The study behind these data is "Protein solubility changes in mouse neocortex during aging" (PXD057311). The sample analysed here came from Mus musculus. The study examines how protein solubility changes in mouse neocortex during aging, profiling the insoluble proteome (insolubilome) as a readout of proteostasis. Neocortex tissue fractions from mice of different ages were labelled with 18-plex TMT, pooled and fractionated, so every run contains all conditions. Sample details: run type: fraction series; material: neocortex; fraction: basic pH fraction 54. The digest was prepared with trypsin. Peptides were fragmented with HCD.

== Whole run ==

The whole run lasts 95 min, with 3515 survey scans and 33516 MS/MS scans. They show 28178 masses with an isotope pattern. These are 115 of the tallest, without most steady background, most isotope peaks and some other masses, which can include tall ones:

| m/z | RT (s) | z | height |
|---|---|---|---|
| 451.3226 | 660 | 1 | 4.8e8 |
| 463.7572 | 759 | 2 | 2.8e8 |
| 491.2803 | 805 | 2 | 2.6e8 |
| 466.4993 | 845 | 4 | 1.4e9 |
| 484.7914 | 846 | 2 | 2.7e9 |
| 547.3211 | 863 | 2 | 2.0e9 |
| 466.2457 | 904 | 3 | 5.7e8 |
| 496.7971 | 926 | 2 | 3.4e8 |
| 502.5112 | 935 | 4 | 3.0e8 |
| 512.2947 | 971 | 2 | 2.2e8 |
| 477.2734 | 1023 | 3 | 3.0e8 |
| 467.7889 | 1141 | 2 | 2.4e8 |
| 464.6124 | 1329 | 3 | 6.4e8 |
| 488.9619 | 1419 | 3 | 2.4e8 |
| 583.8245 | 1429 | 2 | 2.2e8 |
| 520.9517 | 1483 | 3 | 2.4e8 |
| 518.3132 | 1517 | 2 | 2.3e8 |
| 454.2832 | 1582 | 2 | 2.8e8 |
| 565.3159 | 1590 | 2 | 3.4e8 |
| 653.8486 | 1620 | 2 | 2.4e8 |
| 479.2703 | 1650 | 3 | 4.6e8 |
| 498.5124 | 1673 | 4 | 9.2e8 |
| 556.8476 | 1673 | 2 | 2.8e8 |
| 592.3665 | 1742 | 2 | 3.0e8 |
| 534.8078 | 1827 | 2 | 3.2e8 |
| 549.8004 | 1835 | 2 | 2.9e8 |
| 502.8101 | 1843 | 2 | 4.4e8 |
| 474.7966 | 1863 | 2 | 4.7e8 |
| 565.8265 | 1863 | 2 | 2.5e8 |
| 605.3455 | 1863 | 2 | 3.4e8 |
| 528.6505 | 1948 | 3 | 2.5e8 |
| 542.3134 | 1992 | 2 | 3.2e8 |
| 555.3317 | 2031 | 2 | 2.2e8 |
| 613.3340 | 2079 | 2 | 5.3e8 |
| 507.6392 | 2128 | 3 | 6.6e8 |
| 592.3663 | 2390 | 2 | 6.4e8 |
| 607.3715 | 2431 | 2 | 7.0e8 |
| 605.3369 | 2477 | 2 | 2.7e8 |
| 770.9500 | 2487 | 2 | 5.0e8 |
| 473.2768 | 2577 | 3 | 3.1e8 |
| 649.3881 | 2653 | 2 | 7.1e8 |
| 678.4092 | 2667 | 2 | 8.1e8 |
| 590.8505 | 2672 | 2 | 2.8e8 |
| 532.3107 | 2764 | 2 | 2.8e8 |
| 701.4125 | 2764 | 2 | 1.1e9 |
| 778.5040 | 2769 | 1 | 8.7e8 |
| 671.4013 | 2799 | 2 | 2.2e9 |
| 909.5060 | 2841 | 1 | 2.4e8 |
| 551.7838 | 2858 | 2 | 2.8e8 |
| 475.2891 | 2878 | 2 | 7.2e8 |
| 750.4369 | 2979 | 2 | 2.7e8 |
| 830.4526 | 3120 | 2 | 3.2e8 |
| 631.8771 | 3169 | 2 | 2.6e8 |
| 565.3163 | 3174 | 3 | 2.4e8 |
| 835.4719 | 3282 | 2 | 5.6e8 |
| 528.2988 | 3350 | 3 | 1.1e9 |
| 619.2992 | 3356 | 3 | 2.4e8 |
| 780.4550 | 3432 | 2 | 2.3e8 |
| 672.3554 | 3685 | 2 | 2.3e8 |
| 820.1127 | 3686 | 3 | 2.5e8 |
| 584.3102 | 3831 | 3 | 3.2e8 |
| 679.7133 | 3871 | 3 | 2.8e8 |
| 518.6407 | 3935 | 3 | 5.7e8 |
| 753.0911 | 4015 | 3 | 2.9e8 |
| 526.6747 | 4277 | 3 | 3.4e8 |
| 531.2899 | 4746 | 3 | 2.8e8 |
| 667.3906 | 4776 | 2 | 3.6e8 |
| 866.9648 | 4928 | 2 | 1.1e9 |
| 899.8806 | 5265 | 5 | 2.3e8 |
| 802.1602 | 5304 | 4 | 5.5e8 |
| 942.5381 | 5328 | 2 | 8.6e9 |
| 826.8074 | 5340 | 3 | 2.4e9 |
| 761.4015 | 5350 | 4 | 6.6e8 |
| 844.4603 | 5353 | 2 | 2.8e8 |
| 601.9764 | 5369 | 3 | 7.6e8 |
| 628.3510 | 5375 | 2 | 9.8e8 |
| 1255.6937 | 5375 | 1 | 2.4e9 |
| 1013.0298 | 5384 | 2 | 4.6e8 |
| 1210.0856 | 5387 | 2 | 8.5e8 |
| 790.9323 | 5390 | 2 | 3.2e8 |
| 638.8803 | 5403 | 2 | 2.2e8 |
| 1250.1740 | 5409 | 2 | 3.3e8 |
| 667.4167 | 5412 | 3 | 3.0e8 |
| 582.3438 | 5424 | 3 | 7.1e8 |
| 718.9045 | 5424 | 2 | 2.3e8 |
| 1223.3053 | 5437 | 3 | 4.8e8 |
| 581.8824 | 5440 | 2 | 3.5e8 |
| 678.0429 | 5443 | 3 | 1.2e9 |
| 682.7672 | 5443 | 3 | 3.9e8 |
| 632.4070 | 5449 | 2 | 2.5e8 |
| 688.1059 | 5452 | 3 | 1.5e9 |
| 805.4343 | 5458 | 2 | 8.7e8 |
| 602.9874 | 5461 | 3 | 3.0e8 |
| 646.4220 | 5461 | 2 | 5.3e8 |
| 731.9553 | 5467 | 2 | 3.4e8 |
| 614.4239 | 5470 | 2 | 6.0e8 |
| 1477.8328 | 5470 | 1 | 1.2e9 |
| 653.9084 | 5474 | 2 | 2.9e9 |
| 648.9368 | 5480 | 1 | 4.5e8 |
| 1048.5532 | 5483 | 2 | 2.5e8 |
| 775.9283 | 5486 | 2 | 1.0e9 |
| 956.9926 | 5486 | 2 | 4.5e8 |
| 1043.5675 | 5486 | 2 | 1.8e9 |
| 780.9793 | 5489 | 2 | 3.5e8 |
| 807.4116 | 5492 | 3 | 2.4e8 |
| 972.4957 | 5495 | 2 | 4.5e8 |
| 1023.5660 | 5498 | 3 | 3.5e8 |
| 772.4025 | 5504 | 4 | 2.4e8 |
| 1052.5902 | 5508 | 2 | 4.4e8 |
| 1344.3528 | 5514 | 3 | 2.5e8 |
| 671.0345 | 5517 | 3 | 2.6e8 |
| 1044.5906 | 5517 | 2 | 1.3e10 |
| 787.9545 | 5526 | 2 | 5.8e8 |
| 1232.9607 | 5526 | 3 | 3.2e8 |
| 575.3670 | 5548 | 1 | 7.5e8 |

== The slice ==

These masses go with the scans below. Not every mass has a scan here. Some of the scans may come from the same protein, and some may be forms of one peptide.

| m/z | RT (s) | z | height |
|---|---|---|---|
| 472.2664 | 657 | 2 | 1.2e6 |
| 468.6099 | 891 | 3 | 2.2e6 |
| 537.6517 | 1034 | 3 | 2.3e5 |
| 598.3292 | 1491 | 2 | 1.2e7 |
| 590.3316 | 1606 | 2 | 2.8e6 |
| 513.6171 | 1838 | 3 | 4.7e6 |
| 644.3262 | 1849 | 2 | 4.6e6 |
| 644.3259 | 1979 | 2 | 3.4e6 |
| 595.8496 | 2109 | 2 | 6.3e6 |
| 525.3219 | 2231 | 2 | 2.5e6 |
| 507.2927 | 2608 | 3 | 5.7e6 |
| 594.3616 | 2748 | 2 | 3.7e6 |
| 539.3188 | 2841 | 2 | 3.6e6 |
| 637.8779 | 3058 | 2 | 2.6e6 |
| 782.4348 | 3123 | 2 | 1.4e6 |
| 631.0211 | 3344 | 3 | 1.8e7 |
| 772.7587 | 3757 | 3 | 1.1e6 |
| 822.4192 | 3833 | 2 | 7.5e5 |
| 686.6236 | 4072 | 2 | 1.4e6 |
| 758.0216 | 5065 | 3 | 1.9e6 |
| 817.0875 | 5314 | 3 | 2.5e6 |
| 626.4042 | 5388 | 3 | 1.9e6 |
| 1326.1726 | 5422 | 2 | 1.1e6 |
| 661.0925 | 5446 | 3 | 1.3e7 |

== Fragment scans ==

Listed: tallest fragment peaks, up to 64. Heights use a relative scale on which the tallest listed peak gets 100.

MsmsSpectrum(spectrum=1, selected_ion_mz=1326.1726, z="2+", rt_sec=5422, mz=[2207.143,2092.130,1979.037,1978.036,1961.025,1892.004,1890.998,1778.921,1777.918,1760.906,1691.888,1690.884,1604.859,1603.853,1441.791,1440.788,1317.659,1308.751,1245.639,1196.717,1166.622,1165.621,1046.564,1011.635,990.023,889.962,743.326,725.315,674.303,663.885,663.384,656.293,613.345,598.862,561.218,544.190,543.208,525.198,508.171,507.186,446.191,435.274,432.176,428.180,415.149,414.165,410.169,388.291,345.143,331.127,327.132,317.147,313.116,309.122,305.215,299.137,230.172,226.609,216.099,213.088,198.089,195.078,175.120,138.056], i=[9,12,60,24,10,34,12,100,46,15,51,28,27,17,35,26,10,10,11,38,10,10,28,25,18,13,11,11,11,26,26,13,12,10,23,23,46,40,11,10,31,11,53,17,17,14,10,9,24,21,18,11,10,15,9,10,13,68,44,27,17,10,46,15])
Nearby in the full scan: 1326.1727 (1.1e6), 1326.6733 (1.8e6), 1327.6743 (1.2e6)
Top hit: [Acetyl]-STNTDLSLSSYDEGQGSK[TMTpro]FIR
Chance of being right: 99%
Source protein: HIG1 domain family member 1A, mitochondrial (Higd1a, Q9JLR9)
Ion assignments: 175.120 is y(1), 435.274 is y(3), 1011.635 is y(6), 1196.717 is y(8), 1440.788 is y(10), 1603.853 is y(11), 1690.884 is y(12), 1777.918 is y(13), 1890.998 is y(14), 1978.036 is y(15), 345.143 is b(3), 446.191 is b(4), 561.218 is b(5), 674.303 is b(6), 1760.906 is y(13)-17, 213.088 is b(2)-18, 327.132 is b(3)-18, 428.180 is b(4)-18, 543.208 is b(5)-18, 544.190 is b(5)-17, 656.293 is b(6)-18, 743.326 is b(7)-18, 317.147 is a(3), 1317.659 is p-17^2+, 313.116 is NTD-18 internal, 331.127 is NTD internal, 432.176 is TNTD internal, 305.215 is whole tag, 1441.791 is y(10) isotope, 1604.859 is y(11) isotope, 1691.888 is y(12) isotope

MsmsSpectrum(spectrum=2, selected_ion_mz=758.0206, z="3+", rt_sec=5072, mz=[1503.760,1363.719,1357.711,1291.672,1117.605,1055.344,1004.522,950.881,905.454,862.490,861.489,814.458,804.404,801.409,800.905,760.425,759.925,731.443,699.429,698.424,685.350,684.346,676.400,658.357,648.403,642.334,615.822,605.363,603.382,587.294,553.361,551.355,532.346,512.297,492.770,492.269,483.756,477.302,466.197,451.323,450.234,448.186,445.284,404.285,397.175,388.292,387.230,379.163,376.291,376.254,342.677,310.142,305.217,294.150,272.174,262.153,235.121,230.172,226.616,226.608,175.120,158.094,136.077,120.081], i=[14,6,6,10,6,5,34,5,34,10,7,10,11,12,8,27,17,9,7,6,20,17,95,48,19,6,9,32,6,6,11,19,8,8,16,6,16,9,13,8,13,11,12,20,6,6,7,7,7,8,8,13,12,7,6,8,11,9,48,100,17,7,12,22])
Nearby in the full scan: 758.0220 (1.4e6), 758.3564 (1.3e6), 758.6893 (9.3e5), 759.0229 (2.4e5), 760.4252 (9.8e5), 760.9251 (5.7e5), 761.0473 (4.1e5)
Top hit: [TMTpro]-VFFDTDDDDDVPHSTSR
Chance of being right: 99%
Source protein: E3 ubiquitin-protein ligase Praja-1 (Pja1, O55176)
Ion assignments: 175.120 is y(1), 262.153 is y(2), 450.234 is y(4), 587.294 is y(5), 294.150 is y(5)^2+, 684.346 is y(6), 342.677 is y(6)^2+, 404.285 is b(1), 551.355 is b(2), 698.424 is b(3), 158.094 is y(1)-17, 376.291 is a(1), 120.081 is immonium F, 305.217 is whole tag

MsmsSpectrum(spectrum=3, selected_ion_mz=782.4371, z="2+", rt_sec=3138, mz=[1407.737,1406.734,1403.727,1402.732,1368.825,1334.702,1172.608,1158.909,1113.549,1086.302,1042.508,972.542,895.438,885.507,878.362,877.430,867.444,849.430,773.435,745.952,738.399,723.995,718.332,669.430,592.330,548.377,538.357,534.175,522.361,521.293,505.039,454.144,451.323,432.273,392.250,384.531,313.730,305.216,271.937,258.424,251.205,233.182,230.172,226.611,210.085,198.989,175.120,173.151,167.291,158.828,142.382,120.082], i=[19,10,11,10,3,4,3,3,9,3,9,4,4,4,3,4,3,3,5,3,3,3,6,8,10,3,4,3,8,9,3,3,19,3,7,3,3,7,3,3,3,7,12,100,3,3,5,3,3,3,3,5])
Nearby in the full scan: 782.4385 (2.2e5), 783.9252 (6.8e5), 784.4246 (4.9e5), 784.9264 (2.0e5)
Top hit: [TMTpro]-SEASSEFAK[TMTpro]
Chance of being right: 99%
Source protein: Pre-mRNA-splicing factor ATP-dependent RNA helicase PRP16 (Dhx38, Q80X98)
Ion assignments: 451.323 is y(1), 522.361 is y(2), 669.430 is y(3), 885.507 is y(5), 972.542 is y(6), 392.250 is b(1), 521.293 is b(2), 592.330 is b(3), 895.438 is b(6), 1042.508 is b(7), 1113.549 is b(8), 877.430 is b(6)-18, 867.444 is a(6), 773.435 is p-18^2+, 120.082 is immonium F, 305.216 is whole tag

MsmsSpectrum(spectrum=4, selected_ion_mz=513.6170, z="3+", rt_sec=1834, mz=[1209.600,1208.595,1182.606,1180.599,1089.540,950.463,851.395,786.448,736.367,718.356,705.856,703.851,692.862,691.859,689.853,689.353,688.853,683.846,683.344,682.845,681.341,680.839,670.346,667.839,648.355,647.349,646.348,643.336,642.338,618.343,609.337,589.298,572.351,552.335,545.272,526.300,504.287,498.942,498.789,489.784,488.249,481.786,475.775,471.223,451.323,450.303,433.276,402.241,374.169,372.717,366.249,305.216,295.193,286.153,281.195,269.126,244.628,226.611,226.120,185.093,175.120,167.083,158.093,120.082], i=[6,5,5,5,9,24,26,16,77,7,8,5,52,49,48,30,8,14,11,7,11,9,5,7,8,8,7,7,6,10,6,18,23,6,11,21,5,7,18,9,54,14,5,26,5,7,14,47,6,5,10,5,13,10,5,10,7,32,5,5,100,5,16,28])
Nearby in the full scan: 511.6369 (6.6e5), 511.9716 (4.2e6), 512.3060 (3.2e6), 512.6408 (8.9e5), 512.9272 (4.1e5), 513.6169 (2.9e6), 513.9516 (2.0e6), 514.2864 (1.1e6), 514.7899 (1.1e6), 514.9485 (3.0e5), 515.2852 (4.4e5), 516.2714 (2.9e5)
Top hit: [TMTpro]-QRVDFTPSER
Chance of being right: 99%
Source protein: Vacuolar protein sorting-associated protein 18 homolog (Vps18, Q8R307)
Ion assignments: 175.120 is y(1), 488.249 is y(4), 244.628 is y(4)^2+, 589.298 is y(5), 736.367 is y(6), 851.395 is y(7), 950.463 is y(8), 433.276 is b(1), 295.193 is b(2)^2+, 402.241 is b(4)^2+, 475.775 is b(5)^2+, 526.300 is b(6)^2+, 618.343 is b(8)^2+, 158.093 is y(1)-17, 286.153 is y(2)-18, 374.169 is y(3)-17, 471.223 is y(4)-17, 718.356 is y(6)-18, 1089.540 is y(9)-17, 545.272 is y(9)-17^2+, 572.351 is b(2)-17, 786.448 is b(4)-17, 609.337 is b(8)-18^2+, 167.083 is PS-18 internal, 185.093 is PS internal, 120.082 is immonium F, 305.216 is whole tag

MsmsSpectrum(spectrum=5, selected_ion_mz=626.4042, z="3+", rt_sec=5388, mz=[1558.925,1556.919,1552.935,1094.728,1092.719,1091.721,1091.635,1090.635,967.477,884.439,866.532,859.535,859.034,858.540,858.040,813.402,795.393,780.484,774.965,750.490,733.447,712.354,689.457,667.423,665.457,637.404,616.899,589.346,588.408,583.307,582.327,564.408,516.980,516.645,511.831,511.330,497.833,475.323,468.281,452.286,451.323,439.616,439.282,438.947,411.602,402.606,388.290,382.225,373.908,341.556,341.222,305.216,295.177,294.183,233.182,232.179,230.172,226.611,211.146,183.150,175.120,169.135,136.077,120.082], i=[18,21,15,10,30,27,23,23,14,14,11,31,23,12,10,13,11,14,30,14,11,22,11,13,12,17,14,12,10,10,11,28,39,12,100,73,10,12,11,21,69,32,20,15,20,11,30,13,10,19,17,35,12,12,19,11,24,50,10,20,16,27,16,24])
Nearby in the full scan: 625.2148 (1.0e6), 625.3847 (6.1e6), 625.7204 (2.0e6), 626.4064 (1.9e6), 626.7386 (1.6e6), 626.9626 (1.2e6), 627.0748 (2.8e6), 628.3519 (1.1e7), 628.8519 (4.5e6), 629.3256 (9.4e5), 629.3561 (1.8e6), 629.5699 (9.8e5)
Top hit: [TMTpro]-YNIK[TMTpro]LWK[TMTpro]
Chance of being right: 90%
Source protein: Serine/threonine-protein phosphatase PP1-alpha catalytic subunit (Ppp1ca, P62137) (or a close relative)
Ion assignments: 451.323 is y(1), 637.404 is y(2), 750.490 is y(3), 468.281 is b(1), 582.327 is b(2), 136.077 is immonium Y, 305.216 is whole tag

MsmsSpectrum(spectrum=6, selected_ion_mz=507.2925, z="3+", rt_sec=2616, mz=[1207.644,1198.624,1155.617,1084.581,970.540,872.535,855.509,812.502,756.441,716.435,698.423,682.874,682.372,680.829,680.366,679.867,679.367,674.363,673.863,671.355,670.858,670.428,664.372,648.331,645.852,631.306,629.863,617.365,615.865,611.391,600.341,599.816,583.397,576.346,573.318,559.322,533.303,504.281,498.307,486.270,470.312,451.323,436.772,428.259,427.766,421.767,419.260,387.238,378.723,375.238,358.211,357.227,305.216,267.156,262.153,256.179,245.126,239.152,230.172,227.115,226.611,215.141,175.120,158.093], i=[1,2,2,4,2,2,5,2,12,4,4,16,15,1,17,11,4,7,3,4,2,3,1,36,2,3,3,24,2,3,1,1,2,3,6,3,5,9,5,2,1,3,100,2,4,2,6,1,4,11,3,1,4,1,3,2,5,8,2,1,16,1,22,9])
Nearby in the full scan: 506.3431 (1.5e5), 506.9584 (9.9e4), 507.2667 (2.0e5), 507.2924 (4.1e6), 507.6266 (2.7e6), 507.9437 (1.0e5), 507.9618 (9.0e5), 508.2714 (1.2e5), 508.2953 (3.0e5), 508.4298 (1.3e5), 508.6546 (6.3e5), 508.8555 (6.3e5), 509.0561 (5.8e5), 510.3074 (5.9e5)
Top hit: [TMTpro]-NNDVRLELSR
Chance of being right: 99%
Source protein: Neurexin-1 (Nrxn1, Q9CS84)
Ion assignments: 175.120 is y(1), 262.153 is y(2), 375.238 is y(3), 504.281 is y(4), 617.365 is y(5), 387.238 is y(6)^2+, 872.535 is y(7), 436.772 is y(7)^2+, 419.260 is b(1), 533.303 is b(2), 648.331 is b(3), 573.318 is b(7)^2+, 629.863 is b(8)^2+, 158.093 is y(1)-17, 245.126 is y(2)-17, 357.227 is y(3)-18, 358.211 is y(3)-17, 486.270 is y(4)-18, 600.341 is y(5)-17, 756.441 is y(6)-17, 378.723 is y(6)-17^2+, 855.509 is y(7)-17, 427.766 is y(7)-18^2+, 428.259 is y(7)-17^2+, 970.540 is y(8)-17, 1084.581 is y(9)-17, 631.306 is b(3)-17, 664.372 is b(9)-18^2+, 256.179 is VR internal, 498.307 is VRLE internal, 305.216 is whole tag

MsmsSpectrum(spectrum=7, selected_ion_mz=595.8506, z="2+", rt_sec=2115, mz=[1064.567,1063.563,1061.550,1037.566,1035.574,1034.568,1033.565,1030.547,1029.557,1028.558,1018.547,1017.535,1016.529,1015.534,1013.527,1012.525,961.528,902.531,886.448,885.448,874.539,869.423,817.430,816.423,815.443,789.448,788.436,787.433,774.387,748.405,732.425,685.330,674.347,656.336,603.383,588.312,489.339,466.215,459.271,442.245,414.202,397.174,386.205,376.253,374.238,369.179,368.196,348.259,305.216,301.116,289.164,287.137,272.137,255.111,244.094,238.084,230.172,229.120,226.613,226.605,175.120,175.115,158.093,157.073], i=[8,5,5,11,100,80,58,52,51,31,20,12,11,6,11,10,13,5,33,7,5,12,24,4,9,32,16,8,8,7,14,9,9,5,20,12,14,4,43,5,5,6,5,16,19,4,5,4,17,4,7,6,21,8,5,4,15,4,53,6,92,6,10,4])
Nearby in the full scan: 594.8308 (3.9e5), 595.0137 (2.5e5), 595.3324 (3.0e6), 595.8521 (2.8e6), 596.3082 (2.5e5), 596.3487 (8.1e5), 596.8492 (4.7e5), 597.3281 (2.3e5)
Top hit: [TMTpro]-ALNEGINR
Chance of being right: 99%
Source protein: Pleckstrin homology domain-containing family O member 2 (Plekho2, Q8K124)
Ion assignments: 175.120 is y(1), 289.164 is y(2), 459.271 is y(4), 588.312 is y(5), 815.443 is y(7), 376.253 is b(1), 489.339 is b(2), 603.383 is b(3), 732.425 is b(4), 789.448 is b(5), 902.531 is b(6), 158.093 is y(1)-17, 272.137 is y(2)-17, 442.245 is y(4)-17, 685.330 is y(6)-17, 348.259 is a(1), 874.539 is a(6), 301.116 is NEG internal, 414.202 is LNEG internal, 305.216 is whole tag

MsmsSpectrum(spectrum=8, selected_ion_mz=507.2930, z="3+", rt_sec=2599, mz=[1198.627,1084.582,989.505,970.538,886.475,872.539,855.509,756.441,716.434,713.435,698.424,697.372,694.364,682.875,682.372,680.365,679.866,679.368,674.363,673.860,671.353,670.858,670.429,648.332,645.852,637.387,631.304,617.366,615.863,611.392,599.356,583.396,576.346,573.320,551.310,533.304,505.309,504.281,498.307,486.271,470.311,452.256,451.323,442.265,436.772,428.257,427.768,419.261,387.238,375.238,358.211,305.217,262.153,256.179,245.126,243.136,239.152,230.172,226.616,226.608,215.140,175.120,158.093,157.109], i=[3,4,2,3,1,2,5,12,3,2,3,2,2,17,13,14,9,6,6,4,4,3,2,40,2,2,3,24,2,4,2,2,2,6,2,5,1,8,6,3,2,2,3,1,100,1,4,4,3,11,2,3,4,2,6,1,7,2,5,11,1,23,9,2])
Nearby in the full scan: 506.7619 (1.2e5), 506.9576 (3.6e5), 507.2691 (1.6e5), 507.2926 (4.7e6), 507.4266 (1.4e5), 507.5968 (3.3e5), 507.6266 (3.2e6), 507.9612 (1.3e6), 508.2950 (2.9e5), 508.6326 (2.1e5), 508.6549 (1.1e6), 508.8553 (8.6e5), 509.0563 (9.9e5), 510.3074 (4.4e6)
The same precursor as scan 6 and at about the same time. Recurring here: that scan's y(1), y(2), y(3), y(4), y(5), y(6)^2+, y(7) and y(7)^2+.
Top hit: [TMTpro]-NNDVRLELSR
Chance of being right: 99%
Source protein: Neurexin-1 (Nrxn1, Q9CS84)
Ion assignments: 175.120 is y(1), 262.153 is y(2), 375.238 is y(3), 504.281 is y(4), 617.366 is y(5), 387.238 is y(6)^2+, 872.539 is y(7), 436.772 is y(7)^2+, 551.310 is y(9)^2+, 419.261 is b(1), 533.304 is b(2), 648.332 is b(3), 452.256 is b(5)^2+, 573.320 is b(7)^2+, 157.109 is y(1)-18, 158.093 is y(1)-17, 245.126 is y(2)-17, 358.211 is y(3)-17, 486.271 is y(4)-18, 599.356 is y(5)-18, 756.441 is y(6)-17, 855.509 is y(7)-17, 427.768 is y(7)-18^2+, 428.257 is y(7)-17^2+, 970.538 is y(8)-17, 1084.582 is y(9)-17, 631.304 is b(3)-17, 886.475 is b(5)-17, 505.309 is a(2), 215.140 is LE-28 internal, 243.136 is LE internal, 256.179 is VR internal, 498.307 is VRLE internal, 305.217 is whole tag

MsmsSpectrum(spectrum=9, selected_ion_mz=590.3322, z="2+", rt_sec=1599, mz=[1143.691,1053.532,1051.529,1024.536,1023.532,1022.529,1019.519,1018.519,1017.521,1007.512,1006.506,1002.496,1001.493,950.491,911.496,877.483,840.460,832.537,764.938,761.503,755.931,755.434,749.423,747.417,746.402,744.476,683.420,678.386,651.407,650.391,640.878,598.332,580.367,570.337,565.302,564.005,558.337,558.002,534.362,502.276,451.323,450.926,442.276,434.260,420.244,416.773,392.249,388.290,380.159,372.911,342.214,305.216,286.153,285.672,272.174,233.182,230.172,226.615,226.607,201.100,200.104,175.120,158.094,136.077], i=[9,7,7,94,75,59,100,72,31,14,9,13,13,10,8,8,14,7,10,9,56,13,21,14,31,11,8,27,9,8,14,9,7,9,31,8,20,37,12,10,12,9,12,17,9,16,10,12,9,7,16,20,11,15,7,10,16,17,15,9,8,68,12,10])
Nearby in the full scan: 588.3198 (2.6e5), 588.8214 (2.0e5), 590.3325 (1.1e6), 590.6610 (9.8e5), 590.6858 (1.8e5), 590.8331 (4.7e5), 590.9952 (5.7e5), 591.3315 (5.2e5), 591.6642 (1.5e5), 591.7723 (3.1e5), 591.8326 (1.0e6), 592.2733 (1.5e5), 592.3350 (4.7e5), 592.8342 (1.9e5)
Top hit: [TMTpro]-EMIAQQR
Chance of being right: 99%
Source protein: Survival of motor neuron-related-splicing factor 30 (Smndc1, Q8BGT7)
Ion assignments: 175.120 is y(1), 502.276 is y(4), 746.402 is y(6), 434.260 is b(1), 565.302 is b(2), 678.386 is b(3), 749.423 is b(4), 877.483 is b(5), 158.094 is y(1)-17, 286.153 is y(2)-17, 598.332 is y(5)-17, 650.391 is a(3), 305.216 is whole tag

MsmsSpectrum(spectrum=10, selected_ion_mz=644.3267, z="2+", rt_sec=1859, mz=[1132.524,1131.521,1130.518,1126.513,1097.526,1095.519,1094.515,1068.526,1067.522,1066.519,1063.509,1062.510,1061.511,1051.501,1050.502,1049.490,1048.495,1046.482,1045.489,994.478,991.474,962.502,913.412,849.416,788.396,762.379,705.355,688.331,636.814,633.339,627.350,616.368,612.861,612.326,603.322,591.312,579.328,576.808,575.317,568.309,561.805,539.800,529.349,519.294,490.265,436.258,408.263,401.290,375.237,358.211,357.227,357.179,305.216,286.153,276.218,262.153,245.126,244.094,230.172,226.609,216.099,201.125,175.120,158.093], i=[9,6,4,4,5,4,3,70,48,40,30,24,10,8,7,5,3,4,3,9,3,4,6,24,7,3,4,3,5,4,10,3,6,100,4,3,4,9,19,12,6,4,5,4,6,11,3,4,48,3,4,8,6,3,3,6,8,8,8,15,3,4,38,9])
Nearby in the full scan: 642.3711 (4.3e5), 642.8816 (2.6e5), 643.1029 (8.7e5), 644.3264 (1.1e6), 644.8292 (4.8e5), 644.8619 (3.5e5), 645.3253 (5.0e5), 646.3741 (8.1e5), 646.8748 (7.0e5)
Top hit: [TMTpro]-MM[Oxidation]NTDLSR
Chance of being right: 95%
Source protein: Large ribosomal subunit protein uL4 (Rpl4, Q9D8E6)
Ion assignments: 175.120 is y(1), 262.153 is y(2), 375.237 is y(3), 490.265 is y(4), 591.312 is y(5), 705.355 is y(6), 436.258 is b(1), 913.412 is b(5), 158.093 is y(1)-17, 245.126 is y(2)-17, 357.227 is y(3)-18, 358.211 is y(3)-17, 688.331 is y(6)-17, 788.396 is y(7)-64, 519.294 is b(2)-64, 633.339 is b(3)-64, 849.416 is b(5)-64, 962.502 is b(6)-64, 1095.519 is b(7)-18, 408.263 is a(1), 612.326 is p-64^2+, 305.216 is whole tag

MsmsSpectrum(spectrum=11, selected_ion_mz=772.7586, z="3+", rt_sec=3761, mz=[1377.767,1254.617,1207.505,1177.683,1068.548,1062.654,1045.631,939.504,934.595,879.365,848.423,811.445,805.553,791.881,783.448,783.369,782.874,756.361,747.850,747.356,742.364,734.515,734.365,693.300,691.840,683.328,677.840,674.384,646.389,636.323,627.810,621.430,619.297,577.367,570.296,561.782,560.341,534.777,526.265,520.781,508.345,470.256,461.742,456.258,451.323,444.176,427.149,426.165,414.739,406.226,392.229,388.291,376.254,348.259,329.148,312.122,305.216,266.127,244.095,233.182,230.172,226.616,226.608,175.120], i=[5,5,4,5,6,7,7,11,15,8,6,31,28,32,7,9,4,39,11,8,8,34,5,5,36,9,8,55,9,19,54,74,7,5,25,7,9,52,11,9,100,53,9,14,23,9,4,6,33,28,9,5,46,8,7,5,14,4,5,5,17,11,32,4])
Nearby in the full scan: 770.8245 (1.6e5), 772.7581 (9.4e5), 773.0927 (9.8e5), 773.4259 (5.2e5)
Top hit: [TMTpro]-APSNHQEADQEALLGK[TMTpro]
Chance of being right: 99%
Source protein: Equilibrative nucleoside transporter 3 (Slc29a3, Q99P65)
Ion assignments: 451.323 is y(1), 508.345 is y(2), 621.430 is y(3), 734.515 is y(4), 805.553 is y(5), 934.595 is y(6), 1062.654 is y(7), 1177.683 is y(8), 1377.767 is y(10), 376.254 is b(1), 560.341 is b(3), 674.384 is b(4), 811.445 is b(5), 406.226 is b(5)^2+, 939.504 is b(6), 470.256 is b(6)^2+, 1068.548 is b(7), 534.777 is b(7)^2+, 570.296 is b(8)^2+, 1254.617 is b(9), 627.810 is b(9)^2+, 691.840 is b(10)^2+, 756.361 is b(11)^2+, 791.881 is b(12)^2+, 848.423 is b(13)^2+, 1045.631 is y(7)-17, 461.742 is b(6)-17^2+, 526.265 is b(7)-17^2+, 561.782 is b(8)-17^2+, 619.297 is b(9)-17^2+, 683.328 is b(10)-17^2+, 747.356 is b(11)-18^2+, 747.850 is b(11)-17^2+, 782.874 is b(12)-18^2+, 783.369 is b(12)-17^2+, 348.259 is a(1), 646.389 is a(4), 783.448 is a(5), 244.095 is DQ internal, 266.127 is HQ internal, 329.148 is QEA internal, 444.176 is QEAD internal, 693.300 is PSNHQE internal, 305.216 is whole tag

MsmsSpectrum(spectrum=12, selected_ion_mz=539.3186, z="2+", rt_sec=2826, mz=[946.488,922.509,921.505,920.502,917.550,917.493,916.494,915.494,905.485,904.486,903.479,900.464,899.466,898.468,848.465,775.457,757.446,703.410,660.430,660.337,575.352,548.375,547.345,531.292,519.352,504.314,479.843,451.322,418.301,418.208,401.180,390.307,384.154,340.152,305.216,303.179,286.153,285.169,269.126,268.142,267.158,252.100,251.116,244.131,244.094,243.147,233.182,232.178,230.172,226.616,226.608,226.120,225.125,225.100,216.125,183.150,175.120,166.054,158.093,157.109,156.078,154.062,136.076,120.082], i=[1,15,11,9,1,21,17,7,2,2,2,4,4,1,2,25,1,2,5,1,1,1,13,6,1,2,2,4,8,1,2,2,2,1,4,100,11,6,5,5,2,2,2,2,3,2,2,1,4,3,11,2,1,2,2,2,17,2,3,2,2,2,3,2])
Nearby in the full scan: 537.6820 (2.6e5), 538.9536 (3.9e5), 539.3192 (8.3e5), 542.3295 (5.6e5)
Top hit: [TMTpro]-LELDAGR
Chance of being right: 98%
Source protein: Neurexin-1 (Nrxn1, Q9CS84)
Ion assignments: 175.120 is y(1), 303.179 is y(3), 418.208 is y(4), 531.292 is y(5), 660.337 is y(6), 418.301 is b(1), 547.345 is b(2), 660.430 is b(3), 775.457 is b(4), 157.109 is y(1)-18, 158.093 is y(1)-17, 285.169 is y(3)-18, 286.153 is y(3)-17, 401.180 is y(4)-17, 757.446 is b(4)-18, 390.307 is a(1), 519.352 is a(2), 244.094 is DAG internal, 305.216 is whole tag

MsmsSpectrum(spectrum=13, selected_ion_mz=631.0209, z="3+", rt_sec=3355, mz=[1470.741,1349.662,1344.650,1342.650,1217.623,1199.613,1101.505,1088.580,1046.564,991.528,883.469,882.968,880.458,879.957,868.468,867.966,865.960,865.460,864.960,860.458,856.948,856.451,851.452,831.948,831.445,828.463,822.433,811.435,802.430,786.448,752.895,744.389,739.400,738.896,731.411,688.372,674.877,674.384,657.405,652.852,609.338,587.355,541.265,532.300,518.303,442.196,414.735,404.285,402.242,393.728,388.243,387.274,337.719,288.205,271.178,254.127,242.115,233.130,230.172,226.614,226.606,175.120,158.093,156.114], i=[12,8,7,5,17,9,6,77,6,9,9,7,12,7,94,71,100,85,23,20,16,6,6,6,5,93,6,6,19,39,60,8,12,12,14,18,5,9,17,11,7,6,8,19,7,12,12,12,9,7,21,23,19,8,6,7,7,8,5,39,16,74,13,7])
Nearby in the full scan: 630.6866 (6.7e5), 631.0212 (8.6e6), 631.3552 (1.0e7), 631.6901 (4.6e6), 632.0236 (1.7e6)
Top hit: [TMTpro]-VGGREPYPGSAEVIR
Chance of being right: 99%
Source protein: Neurexin-1 (Nrxn1, Q9CS84)
Ion assignments: 175.120 is y(1), 288.205 is y(2), 387.274 is y(3), 587.355 is y(5), 674.384 is y(6), 731.411 is y(7), 828.463 is y(8), 414.735 is y(8)^2+, 991.528 is y(9), 1088.580 is y(10), 1217.623 is y(11), 744.389 is y(14)^2+, 404.285 is b(1), 337.719 is b(4)^2+, 402.242 is b(5)^2+, 532.300 is b(7)^2+, 609.338 is b(9)^2+, 652.852 is b(10)^2+, 688.372 is b(11)^2+, 752.895 is b(12)^2+, 802.430 is b(13)^2+, 158.093 is y(1)-17, 271.178 is y(2)-17, 811.435 is y(8)-17, 1199.613 is y(11)-18, 1470.741 is y(14)-17, 657.405 is b(4)-17, 786.448 is b(5)-17, 393.728 is b(5)-17^2+, 1046.564 is b(7)-17, 242.115 is PGS internal, 442.196 is PGSAE internal, 541.265 is PGSAEV internal

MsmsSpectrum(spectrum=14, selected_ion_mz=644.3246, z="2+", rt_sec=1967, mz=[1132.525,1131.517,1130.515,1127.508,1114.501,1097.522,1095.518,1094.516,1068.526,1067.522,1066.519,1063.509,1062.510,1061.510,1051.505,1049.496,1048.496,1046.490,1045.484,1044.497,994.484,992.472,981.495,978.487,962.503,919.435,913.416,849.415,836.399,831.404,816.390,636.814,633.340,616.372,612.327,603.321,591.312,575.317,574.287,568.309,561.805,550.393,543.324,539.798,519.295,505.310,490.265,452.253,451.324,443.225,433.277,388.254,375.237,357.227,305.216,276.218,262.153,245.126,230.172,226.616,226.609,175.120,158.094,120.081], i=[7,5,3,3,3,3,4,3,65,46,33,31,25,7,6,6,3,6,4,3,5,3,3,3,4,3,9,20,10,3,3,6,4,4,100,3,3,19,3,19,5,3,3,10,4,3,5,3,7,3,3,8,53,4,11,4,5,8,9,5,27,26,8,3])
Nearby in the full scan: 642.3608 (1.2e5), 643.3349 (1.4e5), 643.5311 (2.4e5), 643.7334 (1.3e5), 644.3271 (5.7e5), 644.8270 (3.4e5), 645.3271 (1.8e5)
The same precursor as scan 10, but 2 min later. A modification may sit on another residue here, which would move the fragments between the two sites. Recurring here: that scan's b(5), y(1), y(2), y(3), y(4) and y(5).
Top hit: [TMTpro]-M[Oxidation]MNTDLSR
Chance of being right: 99%
Source protein: Large ribosomal subunit protein uL4 (Rpl4, Q9D8E6)
Ion assignments: 175.120 is y(1), 262.153 is y(2), 375.237 is y(3), 490.265 is y(4), 591.312 is y(5), 836.399 is y(7), 452.253 is b(1), 913.416 is b(5), 158.094 is y(1)-17, 245.126 is y(2)-17, 357.227 is y(3)-18, 574.287 is y(5)-17, 519.295 is b(2)-64, 633.340 is b(3)-64, 849.415 is b(5)-64, 962.503 is b(6)-64, 1095.518 is b(7)-18, 612.327 is p-64^2+, 305.216 is whole tag

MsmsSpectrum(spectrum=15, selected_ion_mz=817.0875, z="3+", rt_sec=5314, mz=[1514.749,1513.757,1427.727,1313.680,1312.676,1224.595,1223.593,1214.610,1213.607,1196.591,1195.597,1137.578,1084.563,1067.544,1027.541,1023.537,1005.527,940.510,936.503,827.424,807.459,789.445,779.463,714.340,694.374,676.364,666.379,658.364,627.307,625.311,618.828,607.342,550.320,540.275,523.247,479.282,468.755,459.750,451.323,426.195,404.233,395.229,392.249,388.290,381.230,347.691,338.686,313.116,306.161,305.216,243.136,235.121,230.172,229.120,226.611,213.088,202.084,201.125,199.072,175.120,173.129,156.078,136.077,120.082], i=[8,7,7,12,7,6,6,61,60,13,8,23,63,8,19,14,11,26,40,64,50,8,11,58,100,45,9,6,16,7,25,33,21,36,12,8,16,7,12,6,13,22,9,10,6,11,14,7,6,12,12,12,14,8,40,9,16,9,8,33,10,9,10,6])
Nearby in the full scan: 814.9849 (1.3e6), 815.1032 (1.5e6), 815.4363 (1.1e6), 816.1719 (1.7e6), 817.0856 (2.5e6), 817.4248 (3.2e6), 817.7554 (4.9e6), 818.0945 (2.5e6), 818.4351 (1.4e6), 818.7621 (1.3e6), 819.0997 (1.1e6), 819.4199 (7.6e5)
Top hit: [TMTpro]-SSAGSLESNVEGSIISSPHMR
Chance of being right: 99%
Source protein: IQ motif and Sec7 domain 1 (Iqsec1, E9PUA3)
Ion assignments: 175.120 is y(1), 306.161 is y(2), 540.275 is y(4), 627.307 is y(5), 714.340 is y(6), 827.424 is y(7), 940.510 is y(8), 1027.541 is y(9), 1084.563 is y(10), 1213.607 is y(11), 1312.676 is y(12), 1513.757 is y(14), 392.249 is b(1), 479.282 is b(2), 550.320 is b(3), 607.342 is b(4), 694.374 is b(5), 807.459 is b(6), 936.503 is b(7), 1023.537 is b(8), 1137.578 is b(9), 426.195 is y(3)-17, 523.247 is y(4)-17, 1067.544 is y(10)-17, 1195.597 is y(11)-18, 1196.591 is y(11)-17, 676.364 is b(5)-18, 789.445 is b(6)-18, 1005.527 is b(8)-18, 666.379 is a(5), 779.463 is a(6), 173.129 is SL-28 internal, 201.125 is SL internal, 202.084 is SN internal, 229.120 is VE internal, 235.121 is PH internal, 243.136 is LE internal, 305.216 is whole tag, 1214.610 is y(11) isotope, 1514.749 is y(14) isotope

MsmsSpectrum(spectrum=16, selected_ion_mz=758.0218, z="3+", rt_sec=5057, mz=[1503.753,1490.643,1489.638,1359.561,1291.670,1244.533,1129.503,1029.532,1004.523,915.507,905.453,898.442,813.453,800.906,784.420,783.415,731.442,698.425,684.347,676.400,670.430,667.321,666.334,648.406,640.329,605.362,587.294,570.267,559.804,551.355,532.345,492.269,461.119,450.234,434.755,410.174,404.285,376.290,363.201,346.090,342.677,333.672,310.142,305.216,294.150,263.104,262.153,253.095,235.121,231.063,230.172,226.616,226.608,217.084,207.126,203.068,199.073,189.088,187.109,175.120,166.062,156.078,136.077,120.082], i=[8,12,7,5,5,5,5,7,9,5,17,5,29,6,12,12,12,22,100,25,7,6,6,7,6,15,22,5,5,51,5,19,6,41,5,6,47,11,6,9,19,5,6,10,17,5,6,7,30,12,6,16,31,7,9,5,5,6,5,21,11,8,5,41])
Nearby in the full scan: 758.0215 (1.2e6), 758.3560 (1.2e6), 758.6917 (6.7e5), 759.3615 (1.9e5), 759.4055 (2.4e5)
The same precursor as scan 2 and at about the same time. The peaks in common include scan 2's b(3), y(1), y(2), y(4), y(5), y(5)^2+, y(6) and y(6)^2+.
Top hit: [TMTpro]-VFFDTDDDDDVPHSTSR
Chance of being right: 99%
Source protein: E3 ubiquitin-protein ligase Praja-1 (Pja1, O55176)
Ion assignments: 175.120 is y(1), 262.153 is y(2), 363.201 is y(3), 450.234 is y(4), 587.294 is y(5), 294.150 is y(5)^2+, 684.347 is y(6), 342.677 is y(6)^2+, 783.415 is y(7), 898.442 is y(8), 404.285 is b(1), 551.355 is b(2), 698.425 is b(3), 813.453 is b(4), 1029.532 is b(6), 1489.638 is b(10), 570.267 is y(5)-17, 666.334 is y(6)-18, 667.321 is y(6)-17, 333.672 is y(6)-18^2+, 376.290 is a(1), 670.430 is a(3), 189.088 is ST internal, 199.073 is DT-18 internal, 203.068 is DD-28 internal, 207.126 is PH-28 internal, 217.084 is DT internal, 231.063 is DD internal, 235.121 is PH internal, 263.104 is FD internal, 346.090 is DDD internal, 410.174 is FFD internal, 461.119 is DDDD internal, 120.082 is immonium F, 305.216 is whole tag

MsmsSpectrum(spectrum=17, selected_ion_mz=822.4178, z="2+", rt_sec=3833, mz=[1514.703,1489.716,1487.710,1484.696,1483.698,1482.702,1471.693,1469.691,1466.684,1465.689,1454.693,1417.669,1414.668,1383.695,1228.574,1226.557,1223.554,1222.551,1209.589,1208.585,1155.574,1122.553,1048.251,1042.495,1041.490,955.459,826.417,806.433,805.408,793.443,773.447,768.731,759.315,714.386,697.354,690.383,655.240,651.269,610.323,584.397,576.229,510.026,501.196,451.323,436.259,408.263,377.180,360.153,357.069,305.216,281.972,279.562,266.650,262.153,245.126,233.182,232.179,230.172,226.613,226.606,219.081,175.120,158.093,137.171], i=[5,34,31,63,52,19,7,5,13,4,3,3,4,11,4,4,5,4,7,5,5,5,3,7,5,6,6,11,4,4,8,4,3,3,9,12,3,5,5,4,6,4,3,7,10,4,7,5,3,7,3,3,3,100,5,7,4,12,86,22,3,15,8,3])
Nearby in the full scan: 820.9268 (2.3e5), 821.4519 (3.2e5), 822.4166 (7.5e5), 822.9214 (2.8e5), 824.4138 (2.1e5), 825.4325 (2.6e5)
Top hit: [TMTpro]-MSSSQESLLDSR
Chance of being right: 95%
Source protein: Cell adhesion molecule DSCAM (Dscam, Q9ERC8)
Ion assignments: 175.120 is y(1), 262.153 is y(2), 377.180 is y(3), 690.383 is y(6), 1208.585 is y(11), 436.259 is b(1), 610.323 is b(3), 697.354 is b(4), 1041.490 is b(7), 158.093 is y(1)-17, 245.126 is y(2)-17, 360.153 is y(3)-17, 408.263 is a(1), 305.216 is whole tag, 1209.589 is y(11) isotope

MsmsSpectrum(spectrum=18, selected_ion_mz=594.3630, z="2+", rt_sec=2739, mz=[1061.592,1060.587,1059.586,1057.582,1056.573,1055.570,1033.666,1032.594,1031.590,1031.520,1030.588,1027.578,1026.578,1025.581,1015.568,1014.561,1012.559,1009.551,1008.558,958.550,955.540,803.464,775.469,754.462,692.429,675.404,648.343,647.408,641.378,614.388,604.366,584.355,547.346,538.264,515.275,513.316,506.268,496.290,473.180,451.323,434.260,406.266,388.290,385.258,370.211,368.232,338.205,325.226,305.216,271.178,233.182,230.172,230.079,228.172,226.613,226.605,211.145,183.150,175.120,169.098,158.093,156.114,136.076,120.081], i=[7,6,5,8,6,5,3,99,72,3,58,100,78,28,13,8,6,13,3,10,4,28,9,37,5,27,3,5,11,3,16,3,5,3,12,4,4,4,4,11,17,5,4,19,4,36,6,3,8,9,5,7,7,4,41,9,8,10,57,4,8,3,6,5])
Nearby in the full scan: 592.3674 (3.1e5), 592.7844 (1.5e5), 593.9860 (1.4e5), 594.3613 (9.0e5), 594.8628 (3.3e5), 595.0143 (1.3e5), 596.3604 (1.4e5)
Top hit: [TMTpro]-EIGAQPLR
Chance of being right: 99%
Source protein: TBC1 domain family, member 19 (Tbc1d19, Q8VDV7)
Ion assignments: 175.120 is y(1), 385.258 is y(3), 513.316 is y(4), 584.355 is y(5), 641.378 is y(6), 754.462 is y(7), 434.260 is b(1), 547.346 is b(2), 604.366 is b(3), 675.404 is b(4), 803.464 is b(5), 158.093 is y(1)-17, 271.178 is y(2)-17, 368.232 is y(3)-17, 496.290 is y(4)-17, 406.266 is a(1), 647.408 is a(4), 775.469 is a(5), 370.211 is IGAQ internal, 305.216 is whole tag

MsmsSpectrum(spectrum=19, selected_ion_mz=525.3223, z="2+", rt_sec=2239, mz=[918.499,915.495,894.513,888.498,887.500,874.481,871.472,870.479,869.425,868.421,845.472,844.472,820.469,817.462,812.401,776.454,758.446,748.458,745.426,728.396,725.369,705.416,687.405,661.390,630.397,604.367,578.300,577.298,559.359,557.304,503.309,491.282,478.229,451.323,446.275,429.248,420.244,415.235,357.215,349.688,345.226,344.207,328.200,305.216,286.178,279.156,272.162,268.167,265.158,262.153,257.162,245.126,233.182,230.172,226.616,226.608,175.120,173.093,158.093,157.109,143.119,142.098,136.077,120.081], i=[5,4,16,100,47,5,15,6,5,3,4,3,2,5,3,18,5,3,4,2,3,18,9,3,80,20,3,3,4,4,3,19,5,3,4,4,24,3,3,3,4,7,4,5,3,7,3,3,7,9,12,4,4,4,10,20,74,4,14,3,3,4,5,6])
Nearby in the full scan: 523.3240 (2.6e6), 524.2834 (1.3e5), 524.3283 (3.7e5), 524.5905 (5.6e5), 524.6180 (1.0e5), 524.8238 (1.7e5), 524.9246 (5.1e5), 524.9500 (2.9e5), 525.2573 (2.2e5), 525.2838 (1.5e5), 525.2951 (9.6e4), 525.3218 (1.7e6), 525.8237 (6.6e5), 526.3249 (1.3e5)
Top hit: [TMTpro]-DAITAVR
Chance of being right: 99%
Source protein: Collagen alpha-3(VI) chain (Col6a3, E9PWQ3)
Ion assignments: 175.120 is y(1), 345.226 is y(3), 446.275 is y(4), 559.359 is y(5), 630.397 is y(6), 420.244 is b(1), 491.282 is b(2), 604.367 is b(3), 705.416 is b(4), 776.454 is b(5), 157.109 is y(1)-18, 158.093 is y(1)-17, 257.162 is y(2)-17, 328.200 is y(3)-17, 429.248 is y(4)-17, 687.405 is b(4)-18, 758.446 is b(5)-18, 748.458 is a(5), 173.093 is TA internal, 268.167 is AIT-18 internal, 272.162 is TAV internal, 286.178 is AIT internal, 357.215 is AITA internal, 305.216 is whole tag

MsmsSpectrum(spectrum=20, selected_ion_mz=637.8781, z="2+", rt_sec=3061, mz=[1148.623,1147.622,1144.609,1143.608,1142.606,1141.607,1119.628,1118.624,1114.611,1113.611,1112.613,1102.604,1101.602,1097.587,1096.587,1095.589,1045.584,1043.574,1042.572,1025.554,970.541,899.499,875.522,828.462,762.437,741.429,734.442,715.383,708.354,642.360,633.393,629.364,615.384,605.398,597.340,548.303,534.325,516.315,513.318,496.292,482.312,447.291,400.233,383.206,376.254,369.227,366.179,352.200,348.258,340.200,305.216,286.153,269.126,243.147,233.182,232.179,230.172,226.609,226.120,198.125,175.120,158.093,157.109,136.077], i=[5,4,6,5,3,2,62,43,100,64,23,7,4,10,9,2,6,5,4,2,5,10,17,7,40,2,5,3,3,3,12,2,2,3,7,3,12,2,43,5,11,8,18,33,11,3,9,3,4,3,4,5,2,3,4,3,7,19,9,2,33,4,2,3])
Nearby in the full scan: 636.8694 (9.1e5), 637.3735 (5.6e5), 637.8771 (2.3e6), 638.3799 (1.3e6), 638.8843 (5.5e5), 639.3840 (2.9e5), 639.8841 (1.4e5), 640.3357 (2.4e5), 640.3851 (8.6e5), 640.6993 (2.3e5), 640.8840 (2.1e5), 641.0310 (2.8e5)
Top hit: [TMTpro]-AASVELPQR
Chance of being right: 99%
Source protein: Striated muscle-specific serine/threonine-protein kinase (Speg, Q62407)
Ion assignments: 175.120 is y(1), 400.233 is y(3), 513.318 is y(4), 642.360 is y(5), 741.429 is y(6), 828.462 is y(7), 899.499 is y(8), 376.254 is b(1), 447.291 is b(2), 534.325 is b(3), 633.393 is b(4), 762.437 is b(5), 875.522 is b(6), 157.109 is y(1)-18, 158.093 is y(1)-17, 286.153 is y(2)-17, 383.206 is y(3)-17, 496.292 is y(4)-17, 516.315 is b(3)-18, 615.384 is b(4)-18, 348.258 is a(1), 605.398 is a(4), 734.442 is a(5), 629.364 is p-17^2+, 305.216 is whole tag

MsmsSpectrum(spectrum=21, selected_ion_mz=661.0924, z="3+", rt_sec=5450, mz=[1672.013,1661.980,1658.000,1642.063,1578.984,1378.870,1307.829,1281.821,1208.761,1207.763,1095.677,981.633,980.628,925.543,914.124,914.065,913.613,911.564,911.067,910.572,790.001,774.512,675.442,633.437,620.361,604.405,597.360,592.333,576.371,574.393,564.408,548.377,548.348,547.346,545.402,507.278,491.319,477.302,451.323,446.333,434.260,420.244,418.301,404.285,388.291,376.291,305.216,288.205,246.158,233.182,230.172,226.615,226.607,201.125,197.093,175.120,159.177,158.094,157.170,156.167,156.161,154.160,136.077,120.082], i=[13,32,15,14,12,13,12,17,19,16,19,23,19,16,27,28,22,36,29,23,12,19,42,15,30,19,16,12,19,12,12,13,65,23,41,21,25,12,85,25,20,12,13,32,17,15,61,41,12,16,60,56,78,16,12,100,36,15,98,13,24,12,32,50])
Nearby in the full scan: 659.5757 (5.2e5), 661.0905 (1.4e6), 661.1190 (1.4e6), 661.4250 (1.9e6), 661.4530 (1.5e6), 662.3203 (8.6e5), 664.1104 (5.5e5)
Top hit: [TMTpro]-VSLAVLNPYIK[TMTpro]R
Chance of being right: 99%
Source protein: ATP synthase peripheral stalk subunit OSCP, mitochondrial (Atp5po, Q9DB20)
Ion assignments: 175.120 is y(1), 980.628 is y(5), 1207.763 is y(7), 404.285 is b(1), 491.319 is b(2), 604.405 is b(3), 675.442 is b(4), 774.512 is b(5), 158.094 is y(1)-17, 376.291 is a(1), 136.077 is immonium Y, 305.216 is whole tag, 981.633 is y(5) isotope, 1208.761 is y(7) isotope

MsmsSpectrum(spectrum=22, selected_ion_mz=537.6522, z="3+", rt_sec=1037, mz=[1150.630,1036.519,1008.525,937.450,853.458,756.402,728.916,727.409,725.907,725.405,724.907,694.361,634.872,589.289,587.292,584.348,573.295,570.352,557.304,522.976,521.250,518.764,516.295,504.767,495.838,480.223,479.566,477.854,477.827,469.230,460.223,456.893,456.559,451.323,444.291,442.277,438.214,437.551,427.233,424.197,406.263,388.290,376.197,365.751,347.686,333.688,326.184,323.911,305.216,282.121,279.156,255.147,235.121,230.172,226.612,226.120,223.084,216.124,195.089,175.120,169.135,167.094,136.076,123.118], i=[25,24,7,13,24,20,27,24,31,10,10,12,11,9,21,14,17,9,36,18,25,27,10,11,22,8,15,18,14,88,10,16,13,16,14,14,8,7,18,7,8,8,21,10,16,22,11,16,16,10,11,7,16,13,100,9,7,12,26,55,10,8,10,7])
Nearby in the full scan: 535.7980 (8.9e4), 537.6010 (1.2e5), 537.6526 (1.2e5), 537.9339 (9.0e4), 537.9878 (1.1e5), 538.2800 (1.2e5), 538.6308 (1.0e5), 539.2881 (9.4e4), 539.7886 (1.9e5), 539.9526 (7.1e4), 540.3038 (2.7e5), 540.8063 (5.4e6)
Top hit: [TMTpro]-RPVTPPSQTPAR
Chance of being right: 99%
Source protein: U5 small nuclear ribonucleoprotein TSSC4 (Tssc4, Q9JHE7)
Ion assignments: 175.120 is y(1), 756.402 is y(7), 853.458 is y(8), 427.233 is y(8)^2+, 1150.630 is y(11), 584.348 is b(8)^2+, 634.872 is b(9)^2+, 326.184 is y(3)-17, 305.216 is whole tag

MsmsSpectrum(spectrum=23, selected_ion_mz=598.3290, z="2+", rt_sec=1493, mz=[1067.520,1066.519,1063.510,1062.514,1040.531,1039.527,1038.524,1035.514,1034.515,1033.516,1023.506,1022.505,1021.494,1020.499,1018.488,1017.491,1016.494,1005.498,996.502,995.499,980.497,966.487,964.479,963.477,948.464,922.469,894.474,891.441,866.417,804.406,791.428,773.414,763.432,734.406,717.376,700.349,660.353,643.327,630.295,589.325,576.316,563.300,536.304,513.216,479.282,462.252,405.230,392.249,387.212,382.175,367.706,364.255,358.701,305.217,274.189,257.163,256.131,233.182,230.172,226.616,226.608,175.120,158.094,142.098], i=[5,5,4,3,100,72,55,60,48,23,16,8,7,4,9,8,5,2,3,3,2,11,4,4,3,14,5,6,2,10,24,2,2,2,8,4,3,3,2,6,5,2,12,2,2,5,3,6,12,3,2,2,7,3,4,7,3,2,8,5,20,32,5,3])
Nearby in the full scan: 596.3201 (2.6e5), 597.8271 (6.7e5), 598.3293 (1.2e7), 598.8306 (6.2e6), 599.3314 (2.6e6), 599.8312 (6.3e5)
Top hit: [TMTpro]-SSGPTGMVR
Chance of being right: 99%
Source protein: APC membrane recruitment protein 2 (Amer2, Q8CCJ4)
Ion assignments: 175.120 is y(1), 274.189 is y(2), 405.230 is y(3), 462.252 is y(4), 563.300 is y(5), 660.353 is y(6), 717.376 is y(7), 804.406 is y(8), 392.249 is b(1), 479.282 is b(2), 536.304 is b(3), 734.406 is b(5), 791.428 is b(6), 922.469 is b(7), 158.094 is y(1)-17, 257.163 is y(2)-17, 643.327 is y(6)-17, 700.349 is y(7)-17, 773.414 is b(6)-18, 364.255 is a(1), 763.432 is a(6), 894.474 is a(7), 589.325 is p-18^2+, 256.131 is GPT internal, 305.217 is whole tag

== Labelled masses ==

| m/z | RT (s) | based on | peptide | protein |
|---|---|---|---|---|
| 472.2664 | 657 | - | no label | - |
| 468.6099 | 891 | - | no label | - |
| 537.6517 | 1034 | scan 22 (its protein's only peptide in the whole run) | [TMTpro]-RPVTPPSQTPAR | Tssc4 (rests on one peptide) |
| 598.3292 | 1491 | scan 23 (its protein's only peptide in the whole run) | [TMTpro]-SSGPTGMVR | Amer2 (rests on one peptide) |
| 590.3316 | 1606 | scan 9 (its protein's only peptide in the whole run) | [TMTpro]-EMIAQQR | Smndc1 (rests on one peptide) |
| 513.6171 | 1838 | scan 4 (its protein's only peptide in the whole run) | [TMTpro]-QRVDFTPSER | Vps18 (rests on one peptide) |
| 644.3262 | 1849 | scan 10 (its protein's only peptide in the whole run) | [TMTpro]-MM[Oxidation]NTDLSR | Rpl4 (rests on one peptide) |
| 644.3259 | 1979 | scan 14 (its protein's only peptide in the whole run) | [TMTpro]-M[Oxidation]MNTDLSR | Rpl4 (rests on one peptide) |
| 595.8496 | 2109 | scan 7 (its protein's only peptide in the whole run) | [TMTpro]-ALNEGINR | Plekho2 (rests on one peptide) |
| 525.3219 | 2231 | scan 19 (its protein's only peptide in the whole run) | [TMTpro]-DAITAVR | Col6a3 (rests on one peptide) |
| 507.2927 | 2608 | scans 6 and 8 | [TMTpro]-NNDVRLELSR | Nrxn1 |
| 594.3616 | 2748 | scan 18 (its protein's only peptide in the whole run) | [TMTpro]-EIGAQPLR | Tbc1d19 (rests on one peptide) |
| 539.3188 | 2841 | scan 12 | [TMTpro]-LELDAGR | Nrxn1 |
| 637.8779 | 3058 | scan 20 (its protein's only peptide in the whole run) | [TMTpro]-AASVELPQR | Speg (rests on one peptide) |
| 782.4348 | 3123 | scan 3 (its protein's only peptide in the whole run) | [TMTpro]-SEASSEFAK[TMTpro] | Dhx38 (rests on one peptide) |
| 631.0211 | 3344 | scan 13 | [TMTpro]-VGGREPYPGSAEVIR | Nrxn1 |
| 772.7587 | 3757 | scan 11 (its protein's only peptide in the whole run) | [TMTpro]-APSNHQEADQEALLGK[TMTpro] | Slc29a3 (rests on one peptide) |
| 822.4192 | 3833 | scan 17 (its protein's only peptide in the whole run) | [TMTpro]-MSSSQESLLDSR | Dscam (rests on one peptide) |
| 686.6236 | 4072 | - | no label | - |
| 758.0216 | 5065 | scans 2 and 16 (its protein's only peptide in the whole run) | [TMTpro]-VFFDTDDDDDVPHSTSR | Pja1 (rests on one peptide) |
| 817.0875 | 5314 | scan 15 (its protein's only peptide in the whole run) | [TMTpro]-SSAGSLESNVEGSIISSPHMR | Iqsec1 (rests on one peptide) |
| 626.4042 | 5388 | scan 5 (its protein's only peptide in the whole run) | [TMTpro]-YNIK[TMTpro]LWK[TMTpro] | Ppp1ca (or a close relative) (rests on one peptide) |
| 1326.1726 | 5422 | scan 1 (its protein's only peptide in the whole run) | [Acetyl]-STNTDLSLSSYDEGQGSK[TMTpro]FIR | Higd1a (rests on one peptide) |
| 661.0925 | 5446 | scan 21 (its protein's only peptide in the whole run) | [TMTpro]-VSLAVLNPYIK[TMTpro]R | Atp5po (rests on one peptide) |

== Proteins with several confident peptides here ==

- Scans 6, 8, 12 and 13: 3 peptides of Neurexin-1 (Nrxn1, Q9CS84). These scans cover residues 452-461, 776-782 and 1418-1432 of its 1514 residues.